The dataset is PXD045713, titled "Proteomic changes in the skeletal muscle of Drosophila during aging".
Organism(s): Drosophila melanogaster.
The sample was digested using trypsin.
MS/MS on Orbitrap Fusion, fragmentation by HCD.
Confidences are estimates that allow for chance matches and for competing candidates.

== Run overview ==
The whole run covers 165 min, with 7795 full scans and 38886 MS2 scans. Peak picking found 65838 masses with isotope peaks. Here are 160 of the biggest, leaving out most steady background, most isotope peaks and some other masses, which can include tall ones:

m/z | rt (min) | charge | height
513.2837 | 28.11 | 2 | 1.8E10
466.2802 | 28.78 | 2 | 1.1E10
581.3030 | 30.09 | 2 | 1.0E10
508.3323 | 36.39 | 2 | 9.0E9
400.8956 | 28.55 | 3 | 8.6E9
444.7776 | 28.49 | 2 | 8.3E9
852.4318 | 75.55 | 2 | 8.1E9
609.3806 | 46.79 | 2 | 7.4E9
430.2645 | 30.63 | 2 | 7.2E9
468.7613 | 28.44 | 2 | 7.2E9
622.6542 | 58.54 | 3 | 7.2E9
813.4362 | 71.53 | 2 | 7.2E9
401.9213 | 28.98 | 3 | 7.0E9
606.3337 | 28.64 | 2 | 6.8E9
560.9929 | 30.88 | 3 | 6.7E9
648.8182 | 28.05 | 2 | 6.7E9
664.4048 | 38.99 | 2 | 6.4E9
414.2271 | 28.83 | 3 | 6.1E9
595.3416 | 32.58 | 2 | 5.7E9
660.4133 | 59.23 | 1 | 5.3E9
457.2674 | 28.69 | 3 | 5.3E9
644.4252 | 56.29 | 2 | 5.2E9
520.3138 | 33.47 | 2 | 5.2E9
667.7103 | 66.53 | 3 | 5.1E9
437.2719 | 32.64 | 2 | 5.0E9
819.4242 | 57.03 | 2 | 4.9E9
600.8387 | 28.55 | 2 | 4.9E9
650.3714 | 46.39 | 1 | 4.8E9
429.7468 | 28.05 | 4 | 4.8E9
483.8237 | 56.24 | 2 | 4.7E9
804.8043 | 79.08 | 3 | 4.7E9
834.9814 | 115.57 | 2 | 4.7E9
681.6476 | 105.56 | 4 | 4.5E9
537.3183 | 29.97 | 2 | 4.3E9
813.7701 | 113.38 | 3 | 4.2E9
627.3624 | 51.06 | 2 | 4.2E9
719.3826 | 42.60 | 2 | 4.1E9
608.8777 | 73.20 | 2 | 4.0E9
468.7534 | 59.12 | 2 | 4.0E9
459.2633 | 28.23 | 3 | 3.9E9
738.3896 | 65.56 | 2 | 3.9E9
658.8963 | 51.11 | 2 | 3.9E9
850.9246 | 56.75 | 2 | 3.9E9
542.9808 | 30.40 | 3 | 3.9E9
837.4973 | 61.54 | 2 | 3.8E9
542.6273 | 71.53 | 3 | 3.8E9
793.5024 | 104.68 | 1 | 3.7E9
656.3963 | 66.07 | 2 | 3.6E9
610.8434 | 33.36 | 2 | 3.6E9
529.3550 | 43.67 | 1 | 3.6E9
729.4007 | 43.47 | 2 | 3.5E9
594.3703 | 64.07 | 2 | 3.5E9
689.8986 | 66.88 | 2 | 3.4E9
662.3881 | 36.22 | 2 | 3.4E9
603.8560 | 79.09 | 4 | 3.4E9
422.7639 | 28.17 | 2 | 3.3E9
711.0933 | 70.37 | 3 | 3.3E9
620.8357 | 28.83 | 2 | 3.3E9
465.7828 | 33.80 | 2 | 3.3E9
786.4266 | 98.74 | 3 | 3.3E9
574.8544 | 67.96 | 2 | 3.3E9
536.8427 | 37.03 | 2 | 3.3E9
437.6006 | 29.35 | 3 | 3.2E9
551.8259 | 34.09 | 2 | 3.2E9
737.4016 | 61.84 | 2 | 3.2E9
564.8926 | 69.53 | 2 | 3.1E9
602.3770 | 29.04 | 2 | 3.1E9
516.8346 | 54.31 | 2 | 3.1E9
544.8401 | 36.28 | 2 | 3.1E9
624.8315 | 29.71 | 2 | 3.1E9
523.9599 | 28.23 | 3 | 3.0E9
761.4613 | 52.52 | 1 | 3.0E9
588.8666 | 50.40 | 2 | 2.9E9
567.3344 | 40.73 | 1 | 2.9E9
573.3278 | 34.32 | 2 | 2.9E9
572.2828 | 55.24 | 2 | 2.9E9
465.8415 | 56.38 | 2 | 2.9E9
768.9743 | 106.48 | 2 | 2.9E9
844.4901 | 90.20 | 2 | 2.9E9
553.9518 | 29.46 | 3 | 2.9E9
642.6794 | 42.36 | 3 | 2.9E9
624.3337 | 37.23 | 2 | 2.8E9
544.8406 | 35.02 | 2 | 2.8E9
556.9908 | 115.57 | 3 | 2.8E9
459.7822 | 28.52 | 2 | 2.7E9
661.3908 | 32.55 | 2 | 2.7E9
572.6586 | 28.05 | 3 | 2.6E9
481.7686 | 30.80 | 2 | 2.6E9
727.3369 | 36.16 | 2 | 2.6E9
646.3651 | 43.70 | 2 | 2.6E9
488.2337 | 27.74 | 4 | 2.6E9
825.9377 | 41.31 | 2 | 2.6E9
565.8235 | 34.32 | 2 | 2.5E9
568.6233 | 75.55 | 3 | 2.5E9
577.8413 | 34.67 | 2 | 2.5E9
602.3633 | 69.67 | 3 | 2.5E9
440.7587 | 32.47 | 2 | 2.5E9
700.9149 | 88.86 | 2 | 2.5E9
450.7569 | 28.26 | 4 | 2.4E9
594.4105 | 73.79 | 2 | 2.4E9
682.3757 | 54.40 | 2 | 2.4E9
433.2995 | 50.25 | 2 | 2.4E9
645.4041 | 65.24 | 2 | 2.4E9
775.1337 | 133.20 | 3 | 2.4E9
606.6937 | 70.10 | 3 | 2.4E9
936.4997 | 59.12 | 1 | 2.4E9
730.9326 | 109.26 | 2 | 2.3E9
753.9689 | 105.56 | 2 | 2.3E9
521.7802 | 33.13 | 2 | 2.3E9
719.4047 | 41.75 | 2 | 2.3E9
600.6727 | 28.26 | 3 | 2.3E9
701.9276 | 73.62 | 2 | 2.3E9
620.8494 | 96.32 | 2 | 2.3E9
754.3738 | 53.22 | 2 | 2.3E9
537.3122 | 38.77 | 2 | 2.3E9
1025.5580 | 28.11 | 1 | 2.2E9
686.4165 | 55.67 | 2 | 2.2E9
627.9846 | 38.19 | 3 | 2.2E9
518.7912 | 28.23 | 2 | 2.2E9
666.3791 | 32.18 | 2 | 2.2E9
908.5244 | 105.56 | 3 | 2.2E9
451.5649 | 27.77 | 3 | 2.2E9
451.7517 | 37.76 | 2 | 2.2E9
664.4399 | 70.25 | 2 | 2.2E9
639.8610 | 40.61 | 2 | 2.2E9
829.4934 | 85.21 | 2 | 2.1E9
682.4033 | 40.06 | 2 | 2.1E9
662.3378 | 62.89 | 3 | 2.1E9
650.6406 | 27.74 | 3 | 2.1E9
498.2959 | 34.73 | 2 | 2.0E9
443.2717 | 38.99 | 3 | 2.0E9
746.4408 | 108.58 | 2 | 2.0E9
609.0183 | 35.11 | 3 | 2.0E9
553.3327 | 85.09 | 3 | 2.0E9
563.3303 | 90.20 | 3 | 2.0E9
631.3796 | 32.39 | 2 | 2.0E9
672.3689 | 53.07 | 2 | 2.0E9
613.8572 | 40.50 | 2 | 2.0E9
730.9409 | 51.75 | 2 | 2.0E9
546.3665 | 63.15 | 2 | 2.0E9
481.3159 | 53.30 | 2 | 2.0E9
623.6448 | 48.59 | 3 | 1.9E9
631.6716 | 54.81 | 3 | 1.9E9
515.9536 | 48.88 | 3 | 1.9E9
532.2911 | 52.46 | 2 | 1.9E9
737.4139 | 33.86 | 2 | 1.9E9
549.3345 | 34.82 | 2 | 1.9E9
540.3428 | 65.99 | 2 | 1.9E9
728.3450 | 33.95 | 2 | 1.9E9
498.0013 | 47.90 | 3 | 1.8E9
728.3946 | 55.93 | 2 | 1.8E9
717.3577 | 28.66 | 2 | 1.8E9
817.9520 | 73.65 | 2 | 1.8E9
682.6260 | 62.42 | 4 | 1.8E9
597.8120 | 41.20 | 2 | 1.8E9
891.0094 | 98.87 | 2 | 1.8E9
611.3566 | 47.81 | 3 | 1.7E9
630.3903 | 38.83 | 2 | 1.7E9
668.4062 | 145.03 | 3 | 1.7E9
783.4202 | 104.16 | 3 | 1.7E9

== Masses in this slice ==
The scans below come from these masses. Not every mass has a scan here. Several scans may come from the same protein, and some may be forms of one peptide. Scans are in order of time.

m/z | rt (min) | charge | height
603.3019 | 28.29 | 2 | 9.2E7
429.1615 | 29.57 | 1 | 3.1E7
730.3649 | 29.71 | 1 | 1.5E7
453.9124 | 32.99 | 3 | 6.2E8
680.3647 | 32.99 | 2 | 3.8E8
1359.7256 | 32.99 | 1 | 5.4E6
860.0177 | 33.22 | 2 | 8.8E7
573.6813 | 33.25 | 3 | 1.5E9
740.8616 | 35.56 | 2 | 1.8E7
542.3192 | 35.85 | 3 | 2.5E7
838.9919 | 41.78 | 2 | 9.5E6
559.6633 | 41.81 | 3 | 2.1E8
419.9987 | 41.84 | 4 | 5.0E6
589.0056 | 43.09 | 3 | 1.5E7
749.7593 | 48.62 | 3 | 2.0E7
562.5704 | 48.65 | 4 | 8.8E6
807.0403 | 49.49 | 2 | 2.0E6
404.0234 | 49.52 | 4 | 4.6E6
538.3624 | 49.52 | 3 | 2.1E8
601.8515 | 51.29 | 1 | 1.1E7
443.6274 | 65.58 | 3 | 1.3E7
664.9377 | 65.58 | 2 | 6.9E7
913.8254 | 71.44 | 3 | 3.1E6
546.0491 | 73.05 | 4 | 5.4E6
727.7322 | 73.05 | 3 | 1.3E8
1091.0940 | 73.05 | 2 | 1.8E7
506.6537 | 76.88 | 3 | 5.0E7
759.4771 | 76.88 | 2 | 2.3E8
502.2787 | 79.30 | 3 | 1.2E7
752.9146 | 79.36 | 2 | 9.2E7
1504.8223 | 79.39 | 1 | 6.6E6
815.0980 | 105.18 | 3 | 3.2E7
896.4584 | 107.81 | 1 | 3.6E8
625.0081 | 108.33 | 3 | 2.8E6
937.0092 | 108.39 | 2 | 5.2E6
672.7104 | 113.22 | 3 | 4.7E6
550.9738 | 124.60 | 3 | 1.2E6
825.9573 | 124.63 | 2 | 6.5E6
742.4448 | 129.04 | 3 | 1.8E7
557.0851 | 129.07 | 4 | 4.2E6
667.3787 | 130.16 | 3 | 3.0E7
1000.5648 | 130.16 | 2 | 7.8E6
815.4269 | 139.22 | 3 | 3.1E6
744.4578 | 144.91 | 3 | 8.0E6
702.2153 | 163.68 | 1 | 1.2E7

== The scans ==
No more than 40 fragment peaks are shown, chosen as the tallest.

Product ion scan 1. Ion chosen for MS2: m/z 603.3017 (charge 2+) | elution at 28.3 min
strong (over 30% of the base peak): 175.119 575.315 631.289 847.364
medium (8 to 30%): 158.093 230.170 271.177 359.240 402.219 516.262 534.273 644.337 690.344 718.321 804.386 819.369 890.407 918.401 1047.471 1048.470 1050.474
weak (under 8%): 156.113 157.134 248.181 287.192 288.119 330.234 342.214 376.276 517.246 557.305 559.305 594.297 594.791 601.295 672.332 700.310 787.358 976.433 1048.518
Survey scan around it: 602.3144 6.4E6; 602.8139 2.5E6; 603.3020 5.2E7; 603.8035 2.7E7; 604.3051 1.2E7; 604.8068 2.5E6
Suggested sequence: [+229.1629]-GDNDSEALR
Est. probability: 99%
Peak labels: y1-NH3 at 158.093; y1 at 175.119; cleaved tag at 230.170; y2-NH3 at 271.177; b1 at 287.192; internal SEA at 288.119; y3-NH3 at 342.214; y3 at 359.240; b2 at 402.219; b3 at 516.262; y5-H2O at 557.305; y5 at 575.315; precursor-H2O++ at 594.297; precursor-NH3++ at 594.791; b4 at 631.289; y6-H2O at 672.332; y6 at 690.344; b5-H2O at 700.310; b5 at 718.321; y7-NH3 at 787.358; y7 at 804.386; a6 at 819.369; b6 at 847.364; a7 at 890.407; b7 at 918.401

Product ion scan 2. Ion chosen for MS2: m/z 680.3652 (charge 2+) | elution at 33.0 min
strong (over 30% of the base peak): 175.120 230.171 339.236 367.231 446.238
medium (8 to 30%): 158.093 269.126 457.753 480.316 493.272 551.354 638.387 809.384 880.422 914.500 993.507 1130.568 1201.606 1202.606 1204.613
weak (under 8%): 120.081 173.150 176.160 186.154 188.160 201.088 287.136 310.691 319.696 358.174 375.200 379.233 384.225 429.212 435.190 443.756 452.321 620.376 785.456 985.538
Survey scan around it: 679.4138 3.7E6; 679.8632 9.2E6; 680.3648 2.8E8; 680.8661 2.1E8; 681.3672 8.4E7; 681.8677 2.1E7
Suggested sequence: [+229.1629]-HIASFEAAER
Est. probability: 99%
Peak labels: F immonium at 120.081; y1-NH3 at 158.093; y1 at 175.120; internal EA at 201.088; cleaved tag at 230.171; y2-NH3 at 287.136; a1 at 339.236; y3-NH3 at 358.174; b1 at 367.231; y3 at 375.200; b5-H2O++ at 384.225; y4-NH3 at 429.212; internal ASFE at 435.190; y4 at 446.238; a2 at 452.321; b6++ at 457.753; b2 at 480.316; b7++ at 493.272; b3 at 551.354; b4-H2O at 620.376; b4 at 638.387; b5 at 785.456; y7 at 809.384; y8 at 880.422; b6 at 914.500; b7 at 985.538; y9 at 993.507

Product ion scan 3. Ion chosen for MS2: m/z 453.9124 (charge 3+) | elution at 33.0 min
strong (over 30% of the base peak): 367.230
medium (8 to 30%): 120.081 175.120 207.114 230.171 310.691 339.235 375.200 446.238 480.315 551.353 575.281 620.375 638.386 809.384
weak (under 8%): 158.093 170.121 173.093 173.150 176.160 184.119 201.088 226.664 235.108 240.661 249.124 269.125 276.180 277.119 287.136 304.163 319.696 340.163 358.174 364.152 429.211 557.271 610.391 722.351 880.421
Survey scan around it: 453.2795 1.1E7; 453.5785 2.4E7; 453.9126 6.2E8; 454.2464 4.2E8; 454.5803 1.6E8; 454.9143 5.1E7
The same neutral mass as scan 2, at another charge and at about the same time. Shared peaks include scan 2's b2, b3, b4, y1, y3, y4, y7 and y8.
Suggested sequence: [+229.1629]-HIASFEAAER
Est. probability: 99%
Peak labels: F immonium at 120.081; y1-NH3 at 158.093; internal EA-CO at 173.093; y1 at 175.120; b1++ at 184.119; internal EA at 201.088; internal SF-CO at 207.114; cleaved tag at 230.171; internal SF at 235.108; b2++ at 240.661; internal FE-CO at 249.124; b3++ at 276.180; internal FE at 277.119; y2-NH3 at 287.136; y2 at 304.163; b4-H2O++ at 310.691; b4++ at 319.696; a1 at 339.235; y3-NH3 at 358.174; internal SFE at 364.152; b1 at 367.230; y3 at 375.200; y4-NH3 at 429.211; y4 at 446.238; b2 at 480.315; b3 at 551.353; y5-H2O at 557.271; y5 at 575.281; a4 at 610.391; b4-H2O at 620.375; b4 at 638.386; y6 at 722.351; y7 at 809.384; y8 at 880.421

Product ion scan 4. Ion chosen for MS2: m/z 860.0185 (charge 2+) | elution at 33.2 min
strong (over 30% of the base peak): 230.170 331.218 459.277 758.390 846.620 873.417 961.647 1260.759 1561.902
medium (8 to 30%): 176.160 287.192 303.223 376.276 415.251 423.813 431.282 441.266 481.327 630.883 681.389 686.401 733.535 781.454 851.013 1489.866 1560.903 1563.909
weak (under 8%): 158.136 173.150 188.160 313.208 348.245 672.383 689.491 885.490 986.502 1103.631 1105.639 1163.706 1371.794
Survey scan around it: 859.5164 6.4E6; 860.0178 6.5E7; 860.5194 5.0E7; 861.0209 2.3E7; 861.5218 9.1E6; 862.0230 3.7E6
Suggested sequence: [+229.1629]-TQPSDDLK[+229.1629]K[+229.1629]
Est. probability: 99%
Peak labels: cleaved tag at 230.170; a1 at 303.223; b1 at 331.218; y1 at 376.276; a2 at 431.282; b2-H2O at 441.266; b2 at 459.277; y4++ at 481.327; y7++ at 630.883; b8++ at 672.383; y8-NH3++ at 686.401; y2 at 733.535; b5 at 758.390; y3 at 846.620; precursor-H2O++ at 851.013; b6 at 873.417; internal PSDDLK[+229.1629] at 885.490; y4 at 961.647; b7 at 986.502; y6 at 1163.706; y7 at 1260.759; y8-NH3 at 1371.794

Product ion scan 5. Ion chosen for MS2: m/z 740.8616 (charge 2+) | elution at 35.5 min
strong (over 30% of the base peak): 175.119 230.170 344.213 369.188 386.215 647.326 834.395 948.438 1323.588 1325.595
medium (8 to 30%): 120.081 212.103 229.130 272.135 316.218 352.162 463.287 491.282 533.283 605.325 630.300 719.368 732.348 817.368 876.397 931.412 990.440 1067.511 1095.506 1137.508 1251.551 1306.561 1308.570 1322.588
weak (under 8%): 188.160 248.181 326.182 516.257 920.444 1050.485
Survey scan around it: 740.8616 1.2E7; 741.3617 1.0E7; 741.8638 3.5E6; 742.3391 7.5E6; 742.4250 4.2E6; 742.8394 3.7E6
Suggested sequence: [+229.1629]-NFNNDNFPNR
Est. probability: 99%
Peak labels: F immonium at 120.081; y1 at 175.119; internal PN at 212.103; cleaved tag at 230.170; y2-NH3 at 272.135; a1 at 316.218; b1 at 344.213; y3-NH3 at 369.188; y3 at 386.215; a2 at 463.287; b2 at 491.282; y4-NH3 at 516.257; y4 at 533.283; b3 at 605.325; y5-NH3 at 630.300; y5 at 647.326; b4 at 719.368; precursor-NH3++ at 732.348; b5-NH3 at 817.368; b5 at 834.395; y7 at 876.397; a6 at 920.444; b6-NH3 at 931.412; b6 at 948.438; y8 at 990.440; a7 at 1067.511; b7 at 1095.506; y9 at 1137.508

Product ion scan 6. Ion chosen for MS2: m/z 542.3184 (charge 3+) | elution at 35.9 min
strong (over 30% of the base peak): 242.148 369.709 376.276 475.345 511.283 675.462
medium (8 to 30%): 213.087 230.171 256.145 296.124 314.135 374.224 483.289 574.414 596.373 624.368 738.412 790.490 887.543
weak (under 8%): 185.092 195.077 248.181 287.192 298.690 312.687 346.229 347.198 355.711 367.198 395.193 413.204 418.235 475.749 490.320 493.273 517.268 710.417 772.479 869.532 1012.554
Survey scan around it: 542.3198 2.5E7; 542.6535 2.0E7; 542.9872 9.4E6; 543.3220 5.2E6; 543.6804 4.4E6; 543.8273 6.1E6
Suggested sequence: [+229.1629]-GSHINPDTVVK[+229.1629]
Est. probability: 99%
Peak labels: internal PD-CO at 185.092; internal PD at 213.087; cleaved tag at 230.171; b3++ at 256.145; b1 at 287.192; internal PDT-H2O at 296.124; b4++ at 312.687; internal PDT at 314.135; a2 at 346.229; b5++ at 369.709; b2 at 374.224; y1 at 376.276; internal PDTV at 413.204; b6++ at 418.235; y2 at 475.345; b7++ at 475.749; a3 at 483.289; b3-H2O at 493.273; b3 at 511.283; b8-H2O++ at 517.268; y3 at 574.414; a4 at 596.373; b4 at 624.368; y4 at 675.462; a5 at 710.417; b5 at 738.412; y5-H2O at 772.479; y5 at 790.490; y6-H2O at 869.532; y6 at 887.543

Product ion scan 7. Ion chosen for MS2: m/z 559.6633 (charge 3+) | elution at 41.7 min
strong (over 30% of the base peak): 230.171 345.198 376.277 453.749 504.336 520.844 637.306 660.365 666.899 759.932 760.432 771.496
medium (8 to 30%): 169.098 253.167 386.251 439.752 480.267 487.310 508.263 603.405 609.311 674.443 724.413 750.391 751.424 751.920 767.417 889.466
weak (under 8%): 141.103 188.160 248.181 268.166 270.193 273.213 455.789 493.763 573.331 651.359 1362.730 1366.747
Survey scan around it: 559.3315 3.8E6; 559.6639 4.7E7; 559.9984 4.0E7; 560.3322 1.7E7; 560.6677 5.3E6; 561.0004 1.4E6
Suggested sequence: [+229.1629]-DYEIRPAVQK[+229.1629]
Est. probability: 99%
Peak labels: internal PA-CO at 141.103; internal PA at 169.098; cleaved tag at 230.171; internal PAV at 268.166; internal IR at 270.193; b1 at 345.198; y1 at 376.277; y5++ at 386.251; b5++ at 453.749; y6-NH3++ at 455.789; a2 at 480.267; y2-NH3 at 487.310; b6-NH3++ at 493.763; y2 at 504.336; b2 at 508.263; y7++ at 520.844; y3 at 603.405; a3 at 609.311; b3 at 637.306; b9++ at 651.359; y9++ at 666.899; y4 at 674.443; b4 at 750.391; y5 at 771.496; b5-NH3 at 889.466

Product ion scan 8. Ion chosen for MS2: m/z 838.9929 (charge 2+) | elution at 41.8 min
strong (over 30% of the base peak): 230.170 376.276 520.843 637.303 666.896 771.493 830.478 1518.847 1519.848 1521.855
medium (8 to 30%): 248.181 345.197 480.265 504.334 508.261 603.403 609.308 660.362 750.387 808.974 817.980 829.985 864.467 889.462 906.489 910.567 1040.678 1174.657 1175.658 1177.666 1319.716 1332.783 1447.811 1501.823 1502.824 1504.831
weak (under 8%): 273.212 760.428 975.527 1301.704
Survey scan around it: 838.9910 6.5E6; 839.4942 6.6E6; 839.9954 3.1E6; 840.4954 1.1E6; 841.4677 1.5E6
The same neutral mass as scan 7, at another charge and at about the same time. The peaks in common include that scan's b3, b4, y1, y2, y3, y5, y7++ and y9++.
Suggested sequence: [+229.1629]-DYEIRPAVQK[+229.1629]
Est. probability: 99%
Peak labels: cleaved tag at 230.170; b1 at 345.197; y1 at 376.276; a2 at 480.265; y2 at 504.334; b2 at 508.261; y7++ at 520.843; y3 at 603.403; a3 at 609.308; b3 at 637.303; y9++ at 666.896; b4 at 750.387; y5 at 771.493; precursor-H2O++ at 829.985; precursor-NH3++ at 830.478; b5-NH3 at 889.462; b5 at 906.489; y6-NH3 at 910.567; y7 at 1040.678; b9 at 1301.704; y9 at 1332.783

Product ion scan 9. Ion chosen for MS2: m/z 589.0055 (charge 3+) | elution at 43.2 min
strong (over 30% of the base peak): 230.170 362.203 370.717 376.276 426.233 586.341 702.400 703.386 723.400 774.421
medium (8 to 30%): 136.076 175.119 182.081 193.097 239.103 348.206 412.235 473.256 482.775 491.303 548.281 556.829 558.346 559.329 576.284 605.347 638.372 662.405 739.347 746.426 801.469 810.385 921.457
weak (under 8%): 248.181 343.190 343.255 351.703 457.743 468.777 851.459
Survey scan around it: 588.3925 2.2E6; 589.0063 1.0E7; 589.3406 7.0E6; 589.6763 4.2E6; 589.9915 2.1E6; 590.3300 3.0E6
Suggested sequence: [+229.1629]-ENIHQLVPNDK[+229.1629]
Est. probability: 99%
Peak labels: cleaved tag at 230.170; y4-NH3++ at 343.190; y4++ at 351.703; b4++ at 362.203; y1 at 376.276; b5++ at 426.233; b2 at 473.256; b6++ at 482.775; y2 at 491.303; a3 at 558.346; b3 at 586.341; y3 at 605.347; y9-NH3++ at 638.372; y4 at 702.400; b4 at 723.400; y5 at 801.469; b5 at 851.459
Probable co-eluting peptide: [+229.1629]-SSGDYAPVVGQTK[+229.1629] (3+), giving b4 at 576.284; y4 at 662.405; b5 at 739.347; b6 at 810.385

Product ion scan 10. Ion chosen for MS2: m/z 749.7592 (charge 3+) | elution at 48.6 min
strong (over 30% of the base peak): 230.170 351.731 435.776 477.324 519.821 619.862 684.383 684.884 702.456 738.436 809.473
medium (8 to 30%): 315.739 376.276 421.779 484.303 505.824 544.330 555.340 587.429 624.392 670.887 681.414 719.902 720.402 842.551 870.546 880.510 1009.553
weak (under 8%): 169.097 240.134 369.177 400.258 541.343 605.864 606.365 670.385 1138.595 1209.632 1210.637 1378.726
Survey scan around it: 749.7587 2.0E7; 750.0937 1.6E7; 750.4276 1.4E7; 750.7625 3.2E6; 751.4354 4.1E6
Suggested sequence: [+229.1629]-K[+229.1629]DPAPAAEEAAGGFTK[+229.1629]
Est. probability: 99%
Peak labels: internal PA at 169.097; cleaved tag at 230.170; internal APA at 240.134; b2++ at 351.731; internal PAAE at 369.177; y1 at 376.276; b3++ at 400.258; b4++ at 435.776; y2 at 477.324; b5++ at 484.303; b6++ at 519.821; b7++ at 555.340; b1 at 587.429; b8++ at 619.862; y3 at 624.392; y4 at 681.414; b9++ at 684.383; b9++ isotope at 684.884; b2 at 702.456; b10++ at 719.902; b10++ isotope at 720.402; y5 at 738.436; y6 at 809.473; a4 at 842.551; b4 at 870.546; y7 at 880.510; y8 at 1009.553; y9 at 1138.595; y10 at 1209.632; y10 isotope at 1210.637

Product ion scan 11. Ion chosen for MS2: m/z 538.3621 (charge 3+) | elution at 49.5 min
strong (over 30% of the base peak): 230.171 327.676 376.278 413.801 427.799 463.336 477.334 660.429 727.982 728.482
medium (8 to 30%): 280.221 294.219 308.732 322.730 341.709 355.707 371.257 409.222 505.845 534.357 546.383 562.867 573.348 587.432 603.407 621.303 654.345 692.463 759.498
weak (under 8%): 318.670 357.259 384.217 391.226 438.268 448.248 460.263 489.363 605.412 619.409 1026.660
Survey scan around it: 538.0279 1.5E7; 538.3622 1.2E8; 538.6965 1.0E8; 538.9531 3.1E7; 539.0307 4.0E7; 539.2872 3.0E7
Suggested sequence: [+229.1629]-K[+229.1629]GPLVGGGIK[+229.1629]
Est. probability: 99%
Peak labels: cleaved tag at 230.171; b1++ at 294.219; b2++ at 322.730; b3++ at 371.257; y1 at 376.278; b4++ at 427.799; b5++ at 477.334; y2 at 489.363; b6++ at 505.845; b7++ at 534.357; y3 at 546.383; b8++ at 562.867; b1 at 587.432; y4 at 603.407; b9++ at 619.409; y5 at 660.429; y6 at 759.498; y9 at 1026.660

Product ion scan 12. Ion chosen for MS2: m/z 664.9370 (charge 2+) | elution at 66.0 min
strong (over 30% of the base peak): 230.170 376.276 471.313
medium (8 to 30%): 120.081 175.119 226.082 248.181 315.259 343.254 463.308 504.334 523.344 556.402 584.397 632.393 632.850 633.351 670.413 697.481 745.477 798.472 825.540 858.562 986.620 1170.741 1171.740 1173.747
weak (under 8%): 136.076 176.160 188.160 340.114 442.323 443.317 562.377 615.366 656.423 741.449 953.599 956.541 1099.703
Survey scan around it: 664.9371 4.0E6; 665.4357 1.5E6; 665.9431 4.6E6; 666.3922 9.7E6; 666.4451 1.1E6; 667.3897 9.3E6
Suggested sequence: [+229.1629]-LQLIQQK[+229.1629]
Est. probability: 99%
Peak labels: cleaved tag at 230.170; a1 at 315.259; b1 at 343.254; y1 at 376.276; a2 at 443.317; b2 at 471.313; y2 at 504.334; a3 at 556.402; b3 at 584.397; y3-NH3 at 615.366; y3 at 632.393; precursor-NH3++ at 656.423; b4 at 697.481; y4 at 745.477; b5 at 825.540; y5 at 858.562; b6 at 953.599; y6 at 986.620

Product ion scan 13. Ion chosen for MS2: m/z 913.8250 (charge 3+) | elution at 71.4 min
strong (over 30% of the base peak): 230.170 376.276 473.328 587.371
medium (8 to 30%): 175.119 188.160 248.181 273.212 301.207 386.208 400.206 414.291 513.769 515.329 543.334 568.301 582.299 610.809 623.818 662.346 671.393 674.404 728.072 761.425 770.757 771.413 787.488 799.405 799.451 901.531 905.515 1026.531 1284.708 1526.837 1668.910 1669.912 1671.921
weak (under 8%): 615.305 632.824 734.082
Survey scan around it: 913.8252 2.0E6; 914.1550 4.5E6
Suggested sequence: [+229.1629]-FNGGGHINHTIFWQNLSPNK[+229.1629]
Est. probability: 99%
Peak labels: cleaved tag at 230.170; y1 at 376.276; b6++ at 400.206; b8++ at 513.769; b9++ at 582.299; y3 at 587.371; b10-H2O++ at 623.818; b10++ at 632.824; b5 at 662.346; y4 at 674.404; a6 at 771.413; y5 at 787.488; b6 at 799.405; y6 at 901.531; b8 at 1026.531

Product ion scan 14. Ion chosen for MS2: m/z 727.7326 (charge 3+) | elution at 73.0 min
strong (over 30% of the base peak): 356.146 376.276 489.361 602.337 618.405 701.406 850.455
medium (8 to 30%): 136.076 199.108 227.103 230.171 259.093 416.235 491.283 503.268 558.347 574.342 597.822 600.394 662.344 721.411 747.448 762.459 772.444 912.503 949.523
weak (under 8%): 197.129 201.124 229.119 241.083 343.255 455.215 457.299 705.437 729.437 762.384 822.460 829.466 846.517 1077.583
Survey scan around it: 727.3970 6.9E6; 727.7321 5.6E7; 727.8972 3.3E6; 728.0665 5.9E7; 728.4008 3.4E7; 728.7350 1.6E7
Suggested sequence: [+229.1629]-LNTYEVQLDNGSEIK[+229.1629]
Est. probability: 99%
Peak labels: Y immonium at 136.076; internal EV-CO at 201.124; internal EV at 229.119; cleaved tag at 230.171; b1 at 343.255; y1 at 376.276; b2 at 457.299; y2 at 489.361; b3 at 558.347; y3-H2O at 600.394; y3 at 618.405; y4 at 705.437; b4 at 721.411; y5 at 762.459; a5 at 822.460; b5 at 850.455; b6 at 949.523; b7 at 1077.583

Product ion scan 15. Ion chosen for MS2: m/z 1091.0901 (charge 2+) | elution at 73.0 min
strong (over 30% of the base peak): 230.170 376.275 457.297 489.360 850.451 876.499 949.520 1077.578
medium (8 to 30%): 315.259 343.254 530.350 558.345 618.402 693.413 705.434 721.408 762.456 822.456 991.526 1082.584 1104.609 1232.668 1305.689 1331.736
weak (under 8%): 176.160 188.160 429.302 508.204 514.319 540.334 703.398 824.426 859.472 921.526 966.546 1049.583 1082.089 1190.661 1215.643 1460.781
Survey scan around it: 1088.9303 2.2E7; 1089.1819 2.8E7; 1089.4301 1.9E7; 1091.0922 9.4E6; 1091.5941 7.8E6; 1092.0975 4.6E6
The same neutral mass as scan 14, in a different charge state and at about the same time. Shared peaks include that scan's b5, b6, b7, y1, y2, y3, y4 and y5.
Suggested sequence: [+229.1629]-LNTYEVQLDNGSEIK[+229.1629]
Est. probability: 99%
Peak labels: cleaved tag at 230.170; a1 at 315.259; b1 at 343.254; y1 at 376.275; a2 at 429.302; b2 at 457.297; y2 at 489.360; internal NTYE at 508.204; a3 at 530.350; b3-H2O at 540.334; b3 at 558.345; y3 at 618.402; a4 at 693.413; b4-H2O at 703.398; y4 at 705.434; b4 at 721.408; y5 at 762.456; a5 at 822.456; b5 at 850.451; y6-NH3 at 859.472; y6 at 876.499; a6 at 921.526; b6 at 949.520; y7 at 991.526; a7 at 1049.583; b7 at 1077.578; precursor-H2O++ at 1082.089; precursor-NH3++ at 1082.584; y8 at 1104.609; b8 at 1190.661; y9-NH3 at 1215.643; y9 at 1232.668; b9 at 1305.689; y10 at 1331.736; y11 at 1460.781

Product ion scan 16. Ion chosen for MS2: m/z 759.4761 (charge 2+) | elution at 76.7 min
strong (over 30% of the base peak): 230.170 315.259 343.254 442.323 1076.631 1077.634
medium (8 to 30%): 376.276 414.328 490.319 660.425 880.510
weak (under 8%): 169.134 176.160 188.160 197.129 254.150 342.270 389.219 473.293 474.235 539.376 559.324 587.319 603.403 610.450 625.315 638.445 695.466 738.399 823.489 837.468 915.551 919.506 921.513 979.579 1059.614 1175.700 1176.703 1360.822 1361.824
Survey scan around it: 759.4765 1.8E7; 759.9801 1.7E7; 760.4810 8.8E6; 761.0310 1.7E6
Suggested sequence: [+229.1629]-LVPVGYGINK[+229.1629]
Est. probability: 99%
Peak labels: internal VP-CO at 169.134; internal VP at 197.129; cleaved tag at 230.170; internal PVG at 254.150; a1 at 315.259; b1 at 343.254; y1 at 376.276; a2 at 414.328; b2 at 442.323; y2-NH3 at 473.293; internal PVGYG at 474.235; y2 at 490.319; b3 at 539.376; internal PVGYGI at 587.319; y3 at 603.403; a4 at 610.450; b4 at 638.445; y4 at 660.425; b5 at 695.466; y5 at 823.489; y6 at 880.510; b7 at 915.551; y7 at 979.579; y8-NH3 at 1059.614; y8 at 1076.631; y8 isotope at 1077.634; y9 at 1175.700; y9 isotope at 1176.703

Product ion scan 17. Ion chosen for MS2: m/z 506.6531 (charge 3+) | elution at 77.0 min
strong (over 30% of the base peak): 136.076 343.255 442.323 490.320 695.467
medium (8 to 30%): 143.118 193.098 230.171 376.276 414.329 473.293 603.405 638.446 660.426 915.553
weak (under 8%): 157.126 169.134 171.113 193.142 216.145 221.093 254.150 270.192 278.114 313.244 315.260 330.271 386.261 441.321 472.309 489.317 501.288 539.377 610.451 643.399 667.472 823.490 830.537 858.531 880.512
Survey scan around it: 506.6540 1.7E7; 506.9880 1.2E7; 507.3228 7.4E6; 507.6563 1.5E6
The same neutral mass as scan 16, at another charge and at about the same time. Shared peaks include that scan's b5, b7, y1, y2, y3, y4, y5 and y6.
Suggested sequence: [+229.1629]-LVPVGYGINK[+229.1629]
Est. probability: 99%
Peak labels: Y immonium at 136.076; internal GI-CO at 143.118; internal GI at 171.113; internal GY-CO at 193.098; internal GY at 221.093; cleaved tag at 230.171; internal PVG at 254.150; internal GYG at 278.114; a1 at 315.260; b1 at 343.255; y1 at 376.276; a2 at 414.329; b2 at 442.323; y2-H2O at 472.309; y2-NH3 at 473.293; y2 at 490.320; b3 at 539.377; y3 at 603.405; a4 at 610.451; b4 at 638.446; y4-NH3 at 643.399; y4 at 660.426; a5 at 667.472; b5 at 695.467; y5 at 823.490; a6 at 830.537; b6 at 858.531; y6 at 880.512; b7 at 915.553

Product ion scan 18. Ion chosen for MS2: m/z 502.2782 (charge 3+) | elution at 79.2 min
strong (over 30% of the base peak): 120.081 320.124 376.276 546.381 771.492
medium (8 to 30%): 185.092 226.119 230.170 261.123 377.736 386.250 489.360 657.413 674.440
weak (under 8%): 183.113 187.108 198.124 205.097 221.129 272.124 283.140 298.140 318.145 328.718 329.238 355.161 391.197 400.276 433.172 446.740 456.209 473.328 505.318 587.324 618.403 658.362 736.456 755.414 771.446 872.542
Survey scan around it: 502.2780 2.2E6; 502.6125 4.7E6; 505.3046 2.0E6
Suggested sequence: [+42.0106]-AFGDVTTPQGLK[+229.1629]
Est. probability: 99%
Peak labels: F immonium at 120.081; internal PQ-CO at 198.124; internal FG at 205.097; internal PQ at 226.119; cleaved tag at 230.170; b2 at 261.123; internal GDV at 272.124; internal PQG at 283.140; b3 at 318.145; internal FGD at 320.124; y1 at 376.276; y5-NH3++ at 377.736; y5++ at 386.250; b4 at 433.172; y2 at 489.360; y3 at 546.381; y4-NH3 at 657.413; y4 at 674.440; y5 at 771.492; y6 at 872.542

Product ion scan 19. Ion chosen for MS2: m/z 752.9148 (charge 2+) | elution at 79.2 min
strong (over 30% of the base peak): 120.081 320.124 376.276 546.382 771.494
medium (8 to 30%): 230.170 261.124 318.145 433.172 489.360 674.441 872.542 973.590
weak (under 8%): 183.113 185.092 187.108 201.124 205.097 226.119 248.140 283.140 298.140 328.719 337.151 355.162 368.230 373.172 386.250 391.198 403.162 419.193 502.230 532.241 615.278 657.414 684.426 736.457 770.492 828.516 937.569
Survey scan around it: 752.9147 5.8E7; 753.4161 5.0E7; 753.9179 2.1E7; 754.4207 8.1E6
The same neutral mass as scan 18, in a different charge state and at about the same time. The peaks in common include scan 18's b3, b4, y1, y2, y3, y4, y5 and y6.
Suggested sequence: [+42.0106]-AFGDVTTPQGLK[+229.1629]
Est. probability: 99%
Peak labels: F immonium at 120.081; internal VT-H2O at 183.113; internal VT at 201.124; internal FG at 205.097; internal PQ at 226.119; cleaved tag at 230.170; b2 at 261.124; internal PQG at 283.140; b3 at 318.145; internal FGD at 320.124; internal GDVT at 373.172; y1 at 376.276; internal FGDV at 419.193; b4 at 433.172; y2 at 489.360; b5 at 532.241; y3 at 546.382; b6-H2O at 615.278; y4-NH3 at 657.414; y4 at 674.441; y5 at 771.494; y6 at 872.542; y7 at 973.590

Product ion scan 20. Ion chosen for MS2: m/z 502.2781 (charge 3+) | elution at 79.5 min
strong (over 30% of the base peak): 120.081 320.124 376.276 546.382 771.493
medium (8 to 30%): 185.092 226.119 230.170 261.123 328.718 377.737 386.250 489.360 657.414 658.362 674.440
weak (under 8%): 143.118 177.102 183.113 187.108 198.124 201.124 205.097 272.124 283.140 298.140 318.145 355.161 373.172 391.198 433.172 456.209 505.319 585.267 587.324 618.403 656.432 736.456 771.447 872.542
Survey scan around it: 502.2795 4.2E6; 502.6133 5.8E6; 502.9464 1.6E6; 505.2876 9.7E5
Same precursor as scan 18 and at about the same time. The peaks in common include that scan's b4, y1, y2, y3, y4, y5, y5++ and y6.
Suggested sequence: [+42.0106]-AFGDVTTPQGLK[+229.1629]
Est. probability: 99%
Peak labels: F immonium at 120.081; internal FG-CO at 177.102; internal VT-H2O at 183.113; internal PQ-CO at 198.124; internal VT at 201.124; internal FG at 205.097; internal PQ at 226.119; cleaved tag at 230.170; b2 at 261.123; internal GDV at 272.124; internal PQG at 283.140; b3 at 318.145; internal FGD at 320.124; internal GDVT at 373.172; y1 at 376.276; y5-NH3++ at 377.737; y5++ at 386.250; b4 at 433.172; y2 at 489.360; y3 at 546.382; y4-H2O at 656.432; y4-NH3 at 657.414; y4 at 674.440; y5 at 771.493; y6 at 872.542

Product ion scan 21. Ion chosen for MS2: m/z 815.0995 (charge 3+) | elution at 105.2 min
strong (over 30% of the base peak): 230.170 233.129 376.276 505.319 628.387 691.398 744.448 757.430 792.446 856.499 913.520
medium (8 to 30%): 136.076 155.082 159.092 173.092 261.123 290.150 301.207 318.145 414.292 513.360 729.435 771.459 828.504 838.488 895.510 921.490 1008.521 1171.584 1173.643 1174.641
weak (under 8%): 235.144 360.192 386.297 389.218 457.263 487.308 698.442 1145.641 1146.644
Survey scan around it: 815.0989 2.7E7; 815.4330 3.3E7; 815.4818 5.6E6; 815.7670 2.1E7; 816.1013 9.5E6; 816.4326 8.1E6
Suggested sequence: [+229.1629]-AIVDEVGPYVYSETWEK[+229.1629]
Est. probability: 99%
Peak labels: Y immonium at 136.076; internal GP at 155.082; W immonium at 159.092; cleaved tag at 230.170; internal PY-CO at 233.129; internal PY at 261.123; b1 at 301.207; internal GPY at 318.145; internal PYV at 360.192; y1 at 376.276; a2 at 386.297; b2 at 414.292; y2-H2O at 487.308; y2 at 505.319; b3 at 513.360; b4 at 628.387; y3 at 691.398; a5 at 729.435; b5 at 757.430; y4 at 792.446; a6 at 828.504; b6-H2O at 838.488; b6 at 856.499; b7-H2O at 895.510; b7 at 913.520; y5 at 921.490; y6 at 1008.521; a9 at 1145.641; a9 isotope at 1146.644; y7 at 1171.584; b9 at 1173.643; b9 isotope at 1174.641

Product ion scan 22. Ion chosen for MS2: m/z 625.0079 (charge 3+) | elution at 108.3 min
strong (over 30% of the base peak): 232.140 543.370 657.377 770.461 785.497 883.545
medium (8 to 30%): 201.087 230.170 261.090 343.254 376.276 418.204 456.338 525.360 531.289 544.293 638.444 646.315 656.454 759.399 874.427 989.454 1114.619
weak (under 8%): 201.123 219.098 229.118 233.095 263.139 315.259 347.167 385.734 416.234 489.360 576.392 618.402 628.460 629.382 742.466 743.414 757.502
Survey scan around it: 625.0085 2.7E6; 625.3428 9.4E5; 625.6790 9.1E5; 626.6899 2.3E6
Suggested sequence: [+229.1629]-IISIEVDDLDIADGR
Est. probability: 99%
Peak labels: internal IS at 201.123; internal EV at 229.118; cleaved tag at 230.170; y2 at 232.140; a1 at 315.259; b1 at 343.254; y3 at 347.167; y4 at 418.204; b2 at 456.338; b3-H2O at 525.360; y5 at 531.289; b3 at 543.370; a4 at 628.460; b4-H2O at 638.444; y6 at 646.315; b4 at 656.454; a5 at 757.502; y7 at 759.399; b5 at 785.497; y8 at 874.427; y9 at 989.454; b8 at 1114.619

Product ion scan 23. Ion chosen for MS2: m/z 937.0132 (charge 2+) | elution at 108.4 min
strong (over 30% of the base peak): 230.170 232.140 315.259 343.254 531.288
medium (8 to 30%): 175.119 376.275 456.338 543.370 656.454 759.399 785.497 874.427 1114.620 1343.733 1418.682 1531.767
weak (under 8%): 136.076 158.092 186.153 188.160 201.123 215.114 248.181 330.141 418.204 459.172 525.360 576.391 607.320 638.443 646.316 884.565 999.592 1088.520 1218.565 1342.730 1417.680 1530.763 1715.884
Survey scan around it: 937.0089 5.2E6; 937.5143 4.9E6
The same neutral mass as scan 22, at another charge and at about the same time. Recurring here: scan 22's b5, b8, y2, y4, y5, y6, y7 and y8.
Suggested sequence: [+229.1629]-IISIEVDDLDIADGR
Est. probability: 99%
Peak labels: y1-NH3 at 158.092; y1 at 175.119; internal IS at 201.123; y2-NH3 at 215.114; cleaved tag at 230.170; y2 at 232.140; a1 at 315.259; y3-NH3 at 330.141; b1 at 343.254; y4 at 418.204; b2 at 456.338; internal EVDD at 459.172; b3-H2O at 525.360; y5 at 531.288; b3 at 543.370; b4-H2O at 638.443; y6 at 646.316; b4 at 656.454; y7 at 759.399; b5 at 785.497; y8 at 874.427; b6 at 884.565; b7 at 999.592; y10 at 1088.520; b8 at 1114.620; b10 at 1342.730; b10 isotope at 1343.733; y13 at 1417.680; y13 isotope at 1418.682; y14 at 1530.763; y14 isotope at 1531.767

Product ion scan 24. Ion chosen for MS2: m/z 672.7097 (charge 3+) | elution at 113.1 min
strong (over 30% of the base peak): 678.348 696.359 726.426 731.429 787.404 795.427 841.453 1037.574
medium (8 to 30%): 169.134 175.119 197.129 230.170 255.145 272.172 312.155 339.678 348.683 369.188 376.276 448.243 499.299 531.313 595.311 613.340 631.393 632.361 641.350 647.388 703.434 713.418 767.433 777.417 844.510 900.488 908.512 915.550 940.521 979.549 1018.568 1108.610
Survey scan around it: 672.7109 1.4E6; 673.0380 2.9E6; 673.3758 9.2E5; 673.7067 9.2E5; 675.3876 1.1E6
Suggested sequence: [+229.1629]-M[+15.9949]AFTVIAPVDLNLNPR
Est. probability: 99%
Peak labels: internal PV-CO at 169.134; y1 at 175.119; internal PV at 197.129; cleaved tag at 230.170; y2-NH3 at 255.145; y2 at 272.172; internal PVD at 312.155; y3-NH3 at 369.188; b2 at 448.243; y4 at 499.299; b3-CH4SO at 531.313; b3 at 595.311; y5 at 613.340; b4-CH4SO at 632.361; b4-H2O at 678.348; b4 at 696.359; y6 at 726.426; b5-CH4SO at 731.429; a5 at 767.433; b5-H2O at 777.417; b5 at 795.427; y7 at 841.453; b6-CH4SO at 844.510; b6 at 908.512; b7-CH4SO at 915.550; y8 at 940.521; b7 at 979.549; y9 at 1037.574; y10 at 1108.610

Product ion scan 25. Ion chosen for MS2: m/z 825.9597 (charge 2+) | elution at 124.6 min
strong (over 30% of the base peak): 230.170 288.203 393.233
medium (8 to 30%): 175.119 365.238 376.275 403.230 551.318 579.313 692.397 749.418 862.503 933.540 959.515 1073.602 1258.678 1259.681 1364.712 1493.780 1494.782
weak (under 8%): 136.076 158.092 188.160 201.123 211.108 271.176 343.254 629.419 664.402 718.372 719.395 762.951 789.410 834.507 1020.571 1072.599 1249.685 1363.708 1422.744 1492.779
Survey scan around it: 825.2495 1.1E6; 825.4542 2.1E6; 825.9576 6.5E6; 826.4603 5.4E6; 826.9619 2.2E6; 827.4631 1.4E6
Suggested sequence: [+229.1629]-YWLGLASLDDLR
Est. probability: 99%
Peak labels: Y immonium at 136.076; y1-NH3 at 158.092; y1 at 175.119; internal SL at 201.123; cleaved tag at 230.170; y2-NH3 at 271.176; y2 at 288.203; a1 at 365.238; b1 at 393.233; y3 at 403.230; a2 at 551.318; b2 at 579.313; a3 at 664.402; b3 at 692.397; y6 at 718.372; b4 at 749.418; y7 at 789.410; a5 at 834.507; b5 at 862.503; b6 at 933.540; y9 at 959.515; b7 at 1020.571; y10 at 1072.599; y10 isotope at 1073.602; y11 at 1258.678; y11 isotope at 1259.681; b10 at 1363.708; b10 isotope at 1364.712

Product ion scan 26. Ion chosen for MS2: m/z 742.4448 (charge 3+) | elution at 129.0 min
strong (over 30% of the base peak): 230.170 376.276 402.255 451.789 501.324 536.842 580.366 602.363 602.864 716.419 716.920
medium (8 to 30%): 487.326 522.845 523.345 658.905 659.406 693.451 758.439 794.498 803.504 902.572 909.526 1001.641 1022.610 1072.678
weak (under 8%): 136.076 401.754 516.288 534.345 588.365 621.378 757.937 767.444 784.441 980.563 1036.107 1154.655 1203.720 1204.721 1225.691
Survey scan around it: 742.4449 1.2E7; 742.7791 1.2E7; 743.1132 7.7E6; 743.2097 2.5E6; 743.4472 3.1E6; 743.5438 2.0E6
Suggested sequence: [+229.1629]-K[+229.1629]TDVVAMLDTLGFK[+229.1629]
Est. probability: 99%
Peak labels: cleaved tag at 230.170; y1 at 376.276; b3++ at 402.255; b4++ at 451.789; b5++ at 501.324; y2 at 523.345; b6++ at 536.842; y3 at 580.366; b7++ at 602.363; b7++ isotope at 602.864; b8++ at 658.905; b8++ isotope at 659.406; y4 at 693.451; b9++ at 716.419; b9++ isotope at 716.920; b10-H2O++ at 757.937; b10-H2O++ isotope at 758.439; y5 at 794.498; b3 at 803.504; b4 at 902.572; y6 at 909.526; b5 at 1001.641; y7 at 1022.610; b6 at 1072.678; b7 at 1203.720; b7 isotope at 1204.721

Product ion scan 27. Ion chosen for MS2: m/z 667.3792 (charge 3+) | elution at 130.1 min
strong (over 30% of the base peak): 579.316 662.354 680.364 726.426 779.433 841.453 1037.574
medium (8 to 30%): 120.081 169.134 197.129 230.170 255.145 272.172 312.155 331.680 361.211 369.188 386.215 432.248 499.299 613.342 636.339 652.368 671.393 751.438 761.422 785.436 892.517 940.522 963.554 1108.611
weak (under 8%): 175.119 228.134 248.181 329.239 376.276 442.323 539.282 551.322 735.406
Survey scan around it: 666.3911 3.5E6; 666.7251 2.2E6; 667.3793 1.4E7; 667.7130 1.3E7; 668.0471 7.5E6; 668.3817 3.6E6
Compared with scan 24, this peptide measures about 15.99 Da lighter. Shared peaks include that scan's y2, y4, y5, y6, y7, y8, y9 and y10. Shifted by that mass: scan 24's b2 to 432.248, b3 to 579.316, b4 to 680.364, b5 to 779.433, b6 to 892.517.
Suggested sequence: [+229.1629]-MAFTVIAPVDLNLNPR
Est. probability: 99%
Peak labels: F immonium at 120.081; internal PV-CO at 169.134; y1 at 175.119; internal PV at 197.129; internal LN at 228.134; cleaved tag at 230.170; y2-NH3 at 255.145; y2 at 272.172; internal PVD at 312.155; b1 at 361.211; y3-NH3 at 369.188; y3 at 386.215; b2 at 432.248; y4 at 499.299; internal PVDLN at 539.282; a3 at 551.322; b3 at 579.316; y5 at 613.342; y12-NH3++ at 652.368; b4-H2O at 662.354; b4 at 680.364; y6 at 726.426; a5 at 751.438; b5-H2O at 761.422; b5 at 779.433; y7 at 841.453; b6 at 892.517; y8 at 940.522; b7 at 963.554; y9 at 1037.574; y10 at 1108.611

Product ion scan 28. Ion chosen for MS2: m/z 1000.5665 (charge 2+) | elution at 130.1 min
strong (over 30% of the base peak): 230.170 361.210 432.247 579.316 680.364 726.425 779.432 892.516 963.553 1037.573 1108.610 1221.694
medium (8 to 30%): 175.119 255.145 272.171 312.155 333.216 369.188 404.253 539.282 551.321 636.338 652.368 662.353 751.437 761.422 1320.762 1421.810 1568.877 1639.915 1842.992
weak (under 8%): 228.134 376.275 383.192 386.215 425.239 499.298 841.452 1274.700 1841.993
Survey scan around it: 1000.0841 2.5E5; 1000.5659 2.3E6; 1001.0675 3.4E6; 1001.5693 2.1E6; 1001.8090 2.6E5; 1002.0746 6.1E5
Same neutral mass as scan 27, in a different charge state and at about the same time. Recurring here: scan 27's y1, y2, y3, y4, y6, y7, y9 and y10.
Suggested sequence: [+229.1629]-MAFTVIAPVDLNLNPR
Est. probability: 99%
Peak labels: y1 at 175.119; internal LN at 228.134; cleaved tag at 230.170; y2-NH3 at 255.145; y2 at 272.171; internal PVD at 312.155; a1 at 333.216; b1 at 361.210; y3-NH3 at 369.188; internal APVD at 383.192; y3 at 386.215; a2 at 404.253; internal PVDL at 425.239; b2 at 432.247; y4 at 499.298; internal PVDLN at 539.282; a3 at 551.321; b3 at 579.316; y12-NH3++ at 652.368; b4-H2O at 662.353; b4 at 680.364; y6 at 726.425; a5 at 751.437; b5-H2O at 761.422; b5 at 779.432; y7 at 841.452; b6 at 892.516; b7 at 963.553; y9 at 1037.573; y10 at 1108.610; y11 at 1221.694; b10 at 1274.700; y12 at 1320.762; y13 at 1421.810; y14 at 1568.877; y15 at 1639.915

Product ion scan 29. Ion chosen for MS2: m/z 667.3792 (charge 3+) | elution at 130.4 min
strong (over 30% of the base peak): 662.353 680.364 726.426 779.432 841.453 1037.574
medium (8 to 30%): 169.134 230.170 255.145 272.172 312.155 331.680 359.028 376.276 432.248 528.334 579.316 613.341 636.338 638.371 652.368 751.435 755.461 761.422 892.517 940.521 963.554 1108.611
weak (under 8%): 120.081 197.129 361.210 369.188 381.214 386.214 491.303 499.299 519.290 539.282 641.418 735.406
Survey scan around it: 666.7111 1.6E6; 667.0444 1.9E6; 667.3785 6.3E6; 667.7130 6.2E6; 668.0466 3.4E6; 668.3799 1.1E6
Same precursor as scan 27 and at about the same time. The peaks in common include that scan's y3, y4, y5, y6, y7, y8, y9 and y10.
Suggested sequence: [+229.1629]-MAFTVIAPVDLNLNPR
Est. probability: 99%
Peak labels: F immonium at 120.081; internal PV-CO at 169.134; internal PV at 197.129; cleaved tag at 230.170; y2-NH3 at 255.145; y2 at 272.172; internal PVD at 312.155; b1 at 361.210; y3-NH3 at 369.188; y3 at 386.214; b2 at 432.248; y4 at 499.299; y9++ at 519.290; internal PVDLN at 539.282; b3 at 579.316; y5 at 613.341; y12-NH3++ at 652.368; b4-H2O at 662.353; b4 at 680.364; y6 at 726.426; a5 at 751.435; b5-H2O at 761.422; b5 at 779.432; y7 at 841.453; b6 at 892.517; y8 at 940.521; b7 at 963.554; y9 at 1037.574; y10 at 1108.611

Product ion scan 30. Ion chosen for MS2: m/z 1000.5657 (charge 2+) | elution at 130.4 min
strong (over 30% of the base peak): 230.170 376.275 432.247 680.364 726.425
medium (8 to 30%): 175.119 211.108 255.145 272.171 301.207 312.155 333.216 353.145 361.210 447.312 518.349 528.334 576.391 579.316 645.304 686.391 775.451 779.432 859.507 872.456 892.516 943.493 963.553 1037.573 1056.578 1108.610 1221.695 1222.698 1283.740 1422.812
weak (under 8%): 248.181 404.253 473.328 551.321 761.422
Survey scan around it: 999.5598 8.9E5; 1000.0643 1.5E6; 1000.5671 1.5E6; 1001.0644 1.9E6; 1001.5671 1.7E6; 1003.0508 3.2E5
Same neutral mass as scan 27, at another charge and at about the same time. The peaks in common include that scan's b5, b6, b7, y1, y2, y6, y9 and y10.
Suggested sequence: [+229.1629]-MAFTVIAPVDLNLNPR
Est. probability: 99%
Peak labels: y1 at 175.119; cleaved tag at 230.170; y2-NH3 at 255.145; y2 at 272.171; internal PVD at 312.155; a1 at 333.216; b1 at 361.210; a2 at 404.253; b2 at 432.247; a3 at 551.321; b3 at 579.316; b4 at 680.364; y6 at 726.425; b5-H2O at 761.422; b5 at 779.432; b6 at 892.516; b7 at 963.553; y9 at 1037.573; y10 at 1108.610; y11 at 1221.695; y11 isotope at 1222.698

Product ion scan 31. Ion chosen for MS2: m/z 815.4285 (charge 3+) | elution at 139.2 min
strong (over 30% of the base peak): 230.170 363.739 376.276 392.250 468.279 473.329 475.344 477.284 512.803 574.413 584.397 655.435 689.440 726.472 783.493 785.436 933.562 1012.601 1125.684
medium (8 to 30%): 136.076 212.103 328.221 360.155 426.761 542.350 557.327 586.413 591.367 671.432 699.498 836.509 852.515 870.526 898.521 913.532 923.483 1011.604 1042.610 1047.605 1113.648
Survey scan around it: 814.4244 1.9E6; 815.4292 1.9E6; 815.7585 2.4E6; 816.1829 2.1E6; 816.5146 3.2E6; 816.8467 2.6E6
Suggested sequence: [+229.1629]-QALQDLLSEYMSNMSQK[+229.1629]
Est. probability: 90%
Peak labels: Y immonium at 136.076; cleaved tag at 230.170; y1 at 376.276; b3 at 542.350; y3 at 591.367; b5 at 785.436; a6 at 870.526; b6 at 898.521; y6 at 923.483; b7 at 1011.604

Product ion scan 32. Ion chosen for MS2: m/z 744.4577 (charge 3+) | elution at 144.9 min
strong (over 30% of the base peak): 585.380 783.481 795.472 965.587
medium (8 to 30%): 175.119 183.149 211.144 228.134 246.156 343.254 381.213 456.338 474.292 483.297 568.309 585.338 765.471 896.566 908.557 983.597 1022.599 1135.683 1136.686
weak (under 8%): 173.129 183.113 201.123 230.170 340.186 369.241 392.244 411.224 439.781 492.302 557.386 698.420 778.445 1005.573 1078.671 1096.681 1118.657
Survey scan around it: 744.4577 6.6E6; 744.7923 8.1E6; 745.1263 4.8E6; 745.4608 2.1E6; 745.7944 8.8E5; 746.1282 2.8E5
Suggested sequence: [+229.1629]-ILEPTLSILNLPLPIEAR
Est. probability: 99%
Peak labels: internal LS-CO at 173.129; y1 at 175.119; internal LS-H2O at 183.113; internal LP-CO at 183.149; internal LS at 201.123; internal LP at 211.144; internal LN at 228.134; cleaved tag at 230.170; y2 at 246.156; internal LEP at 340.186; b1 at 343.254; internal PIEA at 411.224; b2 at 456.338; a3 at 557.386; y5-NH3 at 568.309; y5 at 585.338; b3 at 585.380; y6 at 698.420; b5-H2O at 765.471; y7-NH3 at 778.445; b5 at 783.481; y7 at 795.472; b6 at 896.566; y8 at 908.557; b7-H2O at 965.587; b7 at 983.597; y9-NH3 at 1005.573; y9 at 1022.599; b8-H2O at 1078.671; b8 at 1096.681; y10-NH3 at 1118.657; y10 at 1135.683; y10 isotope at 1136.686

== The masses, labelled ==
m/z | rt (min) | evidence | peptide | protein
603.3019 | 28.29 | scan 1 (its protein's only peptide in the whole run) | [+229.1629]-GDNDSEALR | Mitofilin (rests on one peptide)
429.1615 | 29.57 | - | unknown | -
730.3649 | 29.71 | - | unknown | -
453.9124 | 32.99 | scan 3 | [+229.1629]-HIASFEAAER | eEF1beta
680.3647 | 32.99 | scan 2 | [+229.1629]-HIASFEAAER | eEF1beta
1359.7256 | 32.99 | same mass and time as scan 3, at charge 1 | [+229.1629]-HIASFEAAER | eEF1beta
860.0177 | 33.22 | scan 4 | [+229.1629]-TQPSDDLK[+229.1629]K[+229.1629] | Sod2
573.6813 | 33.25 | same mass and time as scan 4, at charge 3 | [+229.1629]-TQPSDDLK[+229.1629]K[+229.1629] | Sod2
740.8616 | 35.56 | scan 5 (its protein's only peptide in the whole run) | [+229.1629]-NFNNDNFPNR | LD23647p (Q9VK59) (rests on one peptide)
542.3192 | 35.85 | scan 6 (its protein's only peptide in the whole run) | [+229.1629]-GSHINPDTVVK[+229.1629] | Ugt37A2 (rests on one peptide)
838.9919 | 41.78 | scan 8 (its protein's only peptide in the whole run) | [+229.1629]-DYEIRPAVQK[+229.1629] | Heme oxygenase (Q9VGJ9) (rests on one peptide)
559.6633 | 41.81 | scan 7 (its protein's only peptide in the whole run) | [+229.1629]-DYEIRPAVQK[+229.1629] | Heme oxygenase (Q9VGJ9) (rests on one peptide)
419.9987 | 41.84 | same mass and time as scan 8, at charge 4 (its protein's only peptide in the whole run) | [+229.1629]-DYEIRPAVQK[+229.1629] | Heme oxygenase (Q9VGJ9) (rests on one peptide)
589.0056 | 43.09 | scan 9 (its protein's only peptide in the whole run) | [+229.1629]-ENIHQLVPNDK[+229.1629] | IP12451p (Q29QU2) (rests on one peptide)
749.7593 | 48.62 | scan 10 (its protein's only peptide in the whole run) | [+229.1629]-K[+229.1629]DPAPAAEEAAGGFTK[+229.1629] | La (rests on one peptide)
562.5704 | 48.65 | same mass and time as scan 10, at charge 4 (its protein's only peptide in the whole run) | [+229.1629]-K[+229.1629]DPAPAAEEAAGGFTK[+229.1629] | La (rests on one peptide)
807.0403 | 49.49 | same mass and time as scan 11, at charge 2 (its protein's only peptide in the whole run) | [+229.1629]-K[+229.1629]GPLVGGGIK[+229.1629] | CG13364 (rests on one peptide)
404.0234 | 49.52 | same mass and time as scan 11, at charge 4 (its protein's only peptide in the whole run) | [+229.1629]-K[+229.1629]GPLVGGGIK[+229.1629] | CG13364 (rests on one peptide)
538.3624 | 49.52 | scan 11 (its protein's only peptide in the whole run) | [+229.1629]-K[+229.1629]GPLVGGGIK[+229.1629] | CG13364 (rests on one peptide)
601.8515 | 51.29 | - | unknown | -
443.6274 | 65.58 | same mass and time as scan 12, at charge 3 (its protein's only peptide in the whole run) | [+229.1629]-LQLIQQK[+229.1629] | Short-chain specific acyl-CoA dehydrogenase, mitochondrial (Q9VGC2) (rests on one peptide)
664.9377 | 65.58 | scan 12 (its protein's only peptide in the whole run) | [+229.1629]-LQLIQQK[+229.1629] | Short-chain specific acyl-CoA dehydrogenase, mitochondrial (Q9VGC2) (rests on one peptide)
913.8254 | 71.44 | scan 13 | [+229.1629]-FNGGGHINHTIFWQNLSPNK[+229.1629] | Sod2
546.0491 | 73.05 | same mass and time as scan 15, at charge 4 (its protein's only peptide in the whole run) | [+229.1629]-LNTYEVQLDNGSEIK[+229.1629] | GEO08281p1 (Q9VFI3) (rests on one peptide)
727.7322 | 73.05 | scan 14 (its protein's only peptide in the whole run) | [+229.1629]-LNTYEVQLDNGSEIK[+229.1629] | GEO08281p1 (Q9VFI3) (rests on one peptide)
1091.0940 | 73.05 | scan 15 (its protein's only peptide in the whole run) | [+229.1629]-LNTYEVQLDNGSEIK[+229.1629] | GEO08281p1 (Q9VFI3) (rests on one peptide)
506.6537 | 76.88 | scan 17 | [+229.1629]-LVPVGYGINK[+229.1629] | eEF1beta
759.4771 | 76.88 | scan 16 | [+229.1629]-LVPVGYGINK[+229.1629] | eEF1beta
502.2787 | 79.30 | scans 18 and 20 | [+42.0106]-AFGDVTTPQGLK[+229.1629] | eEF1beta
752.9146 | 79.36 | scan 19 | [+42.0106]-AFGDVTTPQGLK[+229.1629] | eEF1beta
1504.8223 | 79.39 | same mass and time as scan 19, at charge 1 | [+42.0106]-AFGDVTTPQGLK[+229.1629] | eEF1beta
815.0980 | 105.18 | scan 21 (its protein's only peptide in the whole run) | [+229.1629]-AIVDEVGPYVYSETWEK[+229.1629] | emp (rests on one peptide)
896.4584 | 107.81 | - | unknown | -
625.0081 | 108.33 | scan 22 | [+229.1629]-IISIEVDDLDIADGR | uif
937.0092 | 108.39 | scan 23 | [+229.1629]-IISIEVDDLDIADGR | uif
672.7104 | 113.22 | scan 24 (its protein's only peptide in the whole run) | [+229.1629]-M[+15.9949]AFTVIAPVDLNLNPR | LD44267p (Q9VI53) (rests on one peptide)
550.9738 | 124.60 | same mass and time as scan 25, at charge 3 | [+229.1629]-YWLGLASLDDLR | uif
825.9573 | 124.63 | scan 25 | [+229.1629]-YWLGLASLDDLR | uif
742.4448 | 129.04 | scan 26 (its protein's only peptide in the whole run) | [+229.1629]-K[+229.1629]TDVVAMLDTLGFK[+229.1629] | Gldc (rests on one peptide)
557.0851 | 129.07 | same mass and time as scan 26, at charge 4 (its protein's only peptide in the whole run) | [+229.1629]-K[+229.1629]TDVVAMLDTLGFK[+229.1629] | Gldc (rests on one peptide)
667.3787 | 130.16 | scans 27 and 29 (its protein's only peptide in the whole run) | [+229.1629]-MAFTVIAPVDLNLNPR | LD44267p (Q9VI53) (rests on one peptide)
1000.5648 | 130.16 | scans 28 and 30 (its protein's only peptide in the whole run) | [+229.1629]-MAFTVIAPVDLNLNPR | LD44267p (Q9VI53) (rests on one peptide)
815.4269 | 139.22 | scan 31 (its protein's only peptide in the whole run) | [+229.1629]-QALQDLLSEYMSNMSQK[+229.1629] | alpha-Cat (rests on one peptide)
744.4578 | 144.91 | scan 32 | [+229.1629]-ILEPTLSILNLPLPIEAR | uif
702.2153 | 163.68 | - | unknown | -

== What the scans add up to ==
- Scans 2, 3, 16, 17, 18, 19 and 20: 3 peptides of Probable elongation factor 1-beta (eEF1beta, O96827). These scans cover residues 2-13, 58-67 and 174-183 of its 222 residues.
- Scans 4 and 13: 2 peptides of Superoxide dismutase [Mn], mitochondrial (Sod2, Q00637). These scans cover residues 83-111 of its 217 residues.
- Scans 22, 23, 25 and 32: 3 peptides of Uninflatable, isoform C (uif, E1JHA6). These scans cover residues 100-111, 365-379 and 938-955 of its 3589 residues.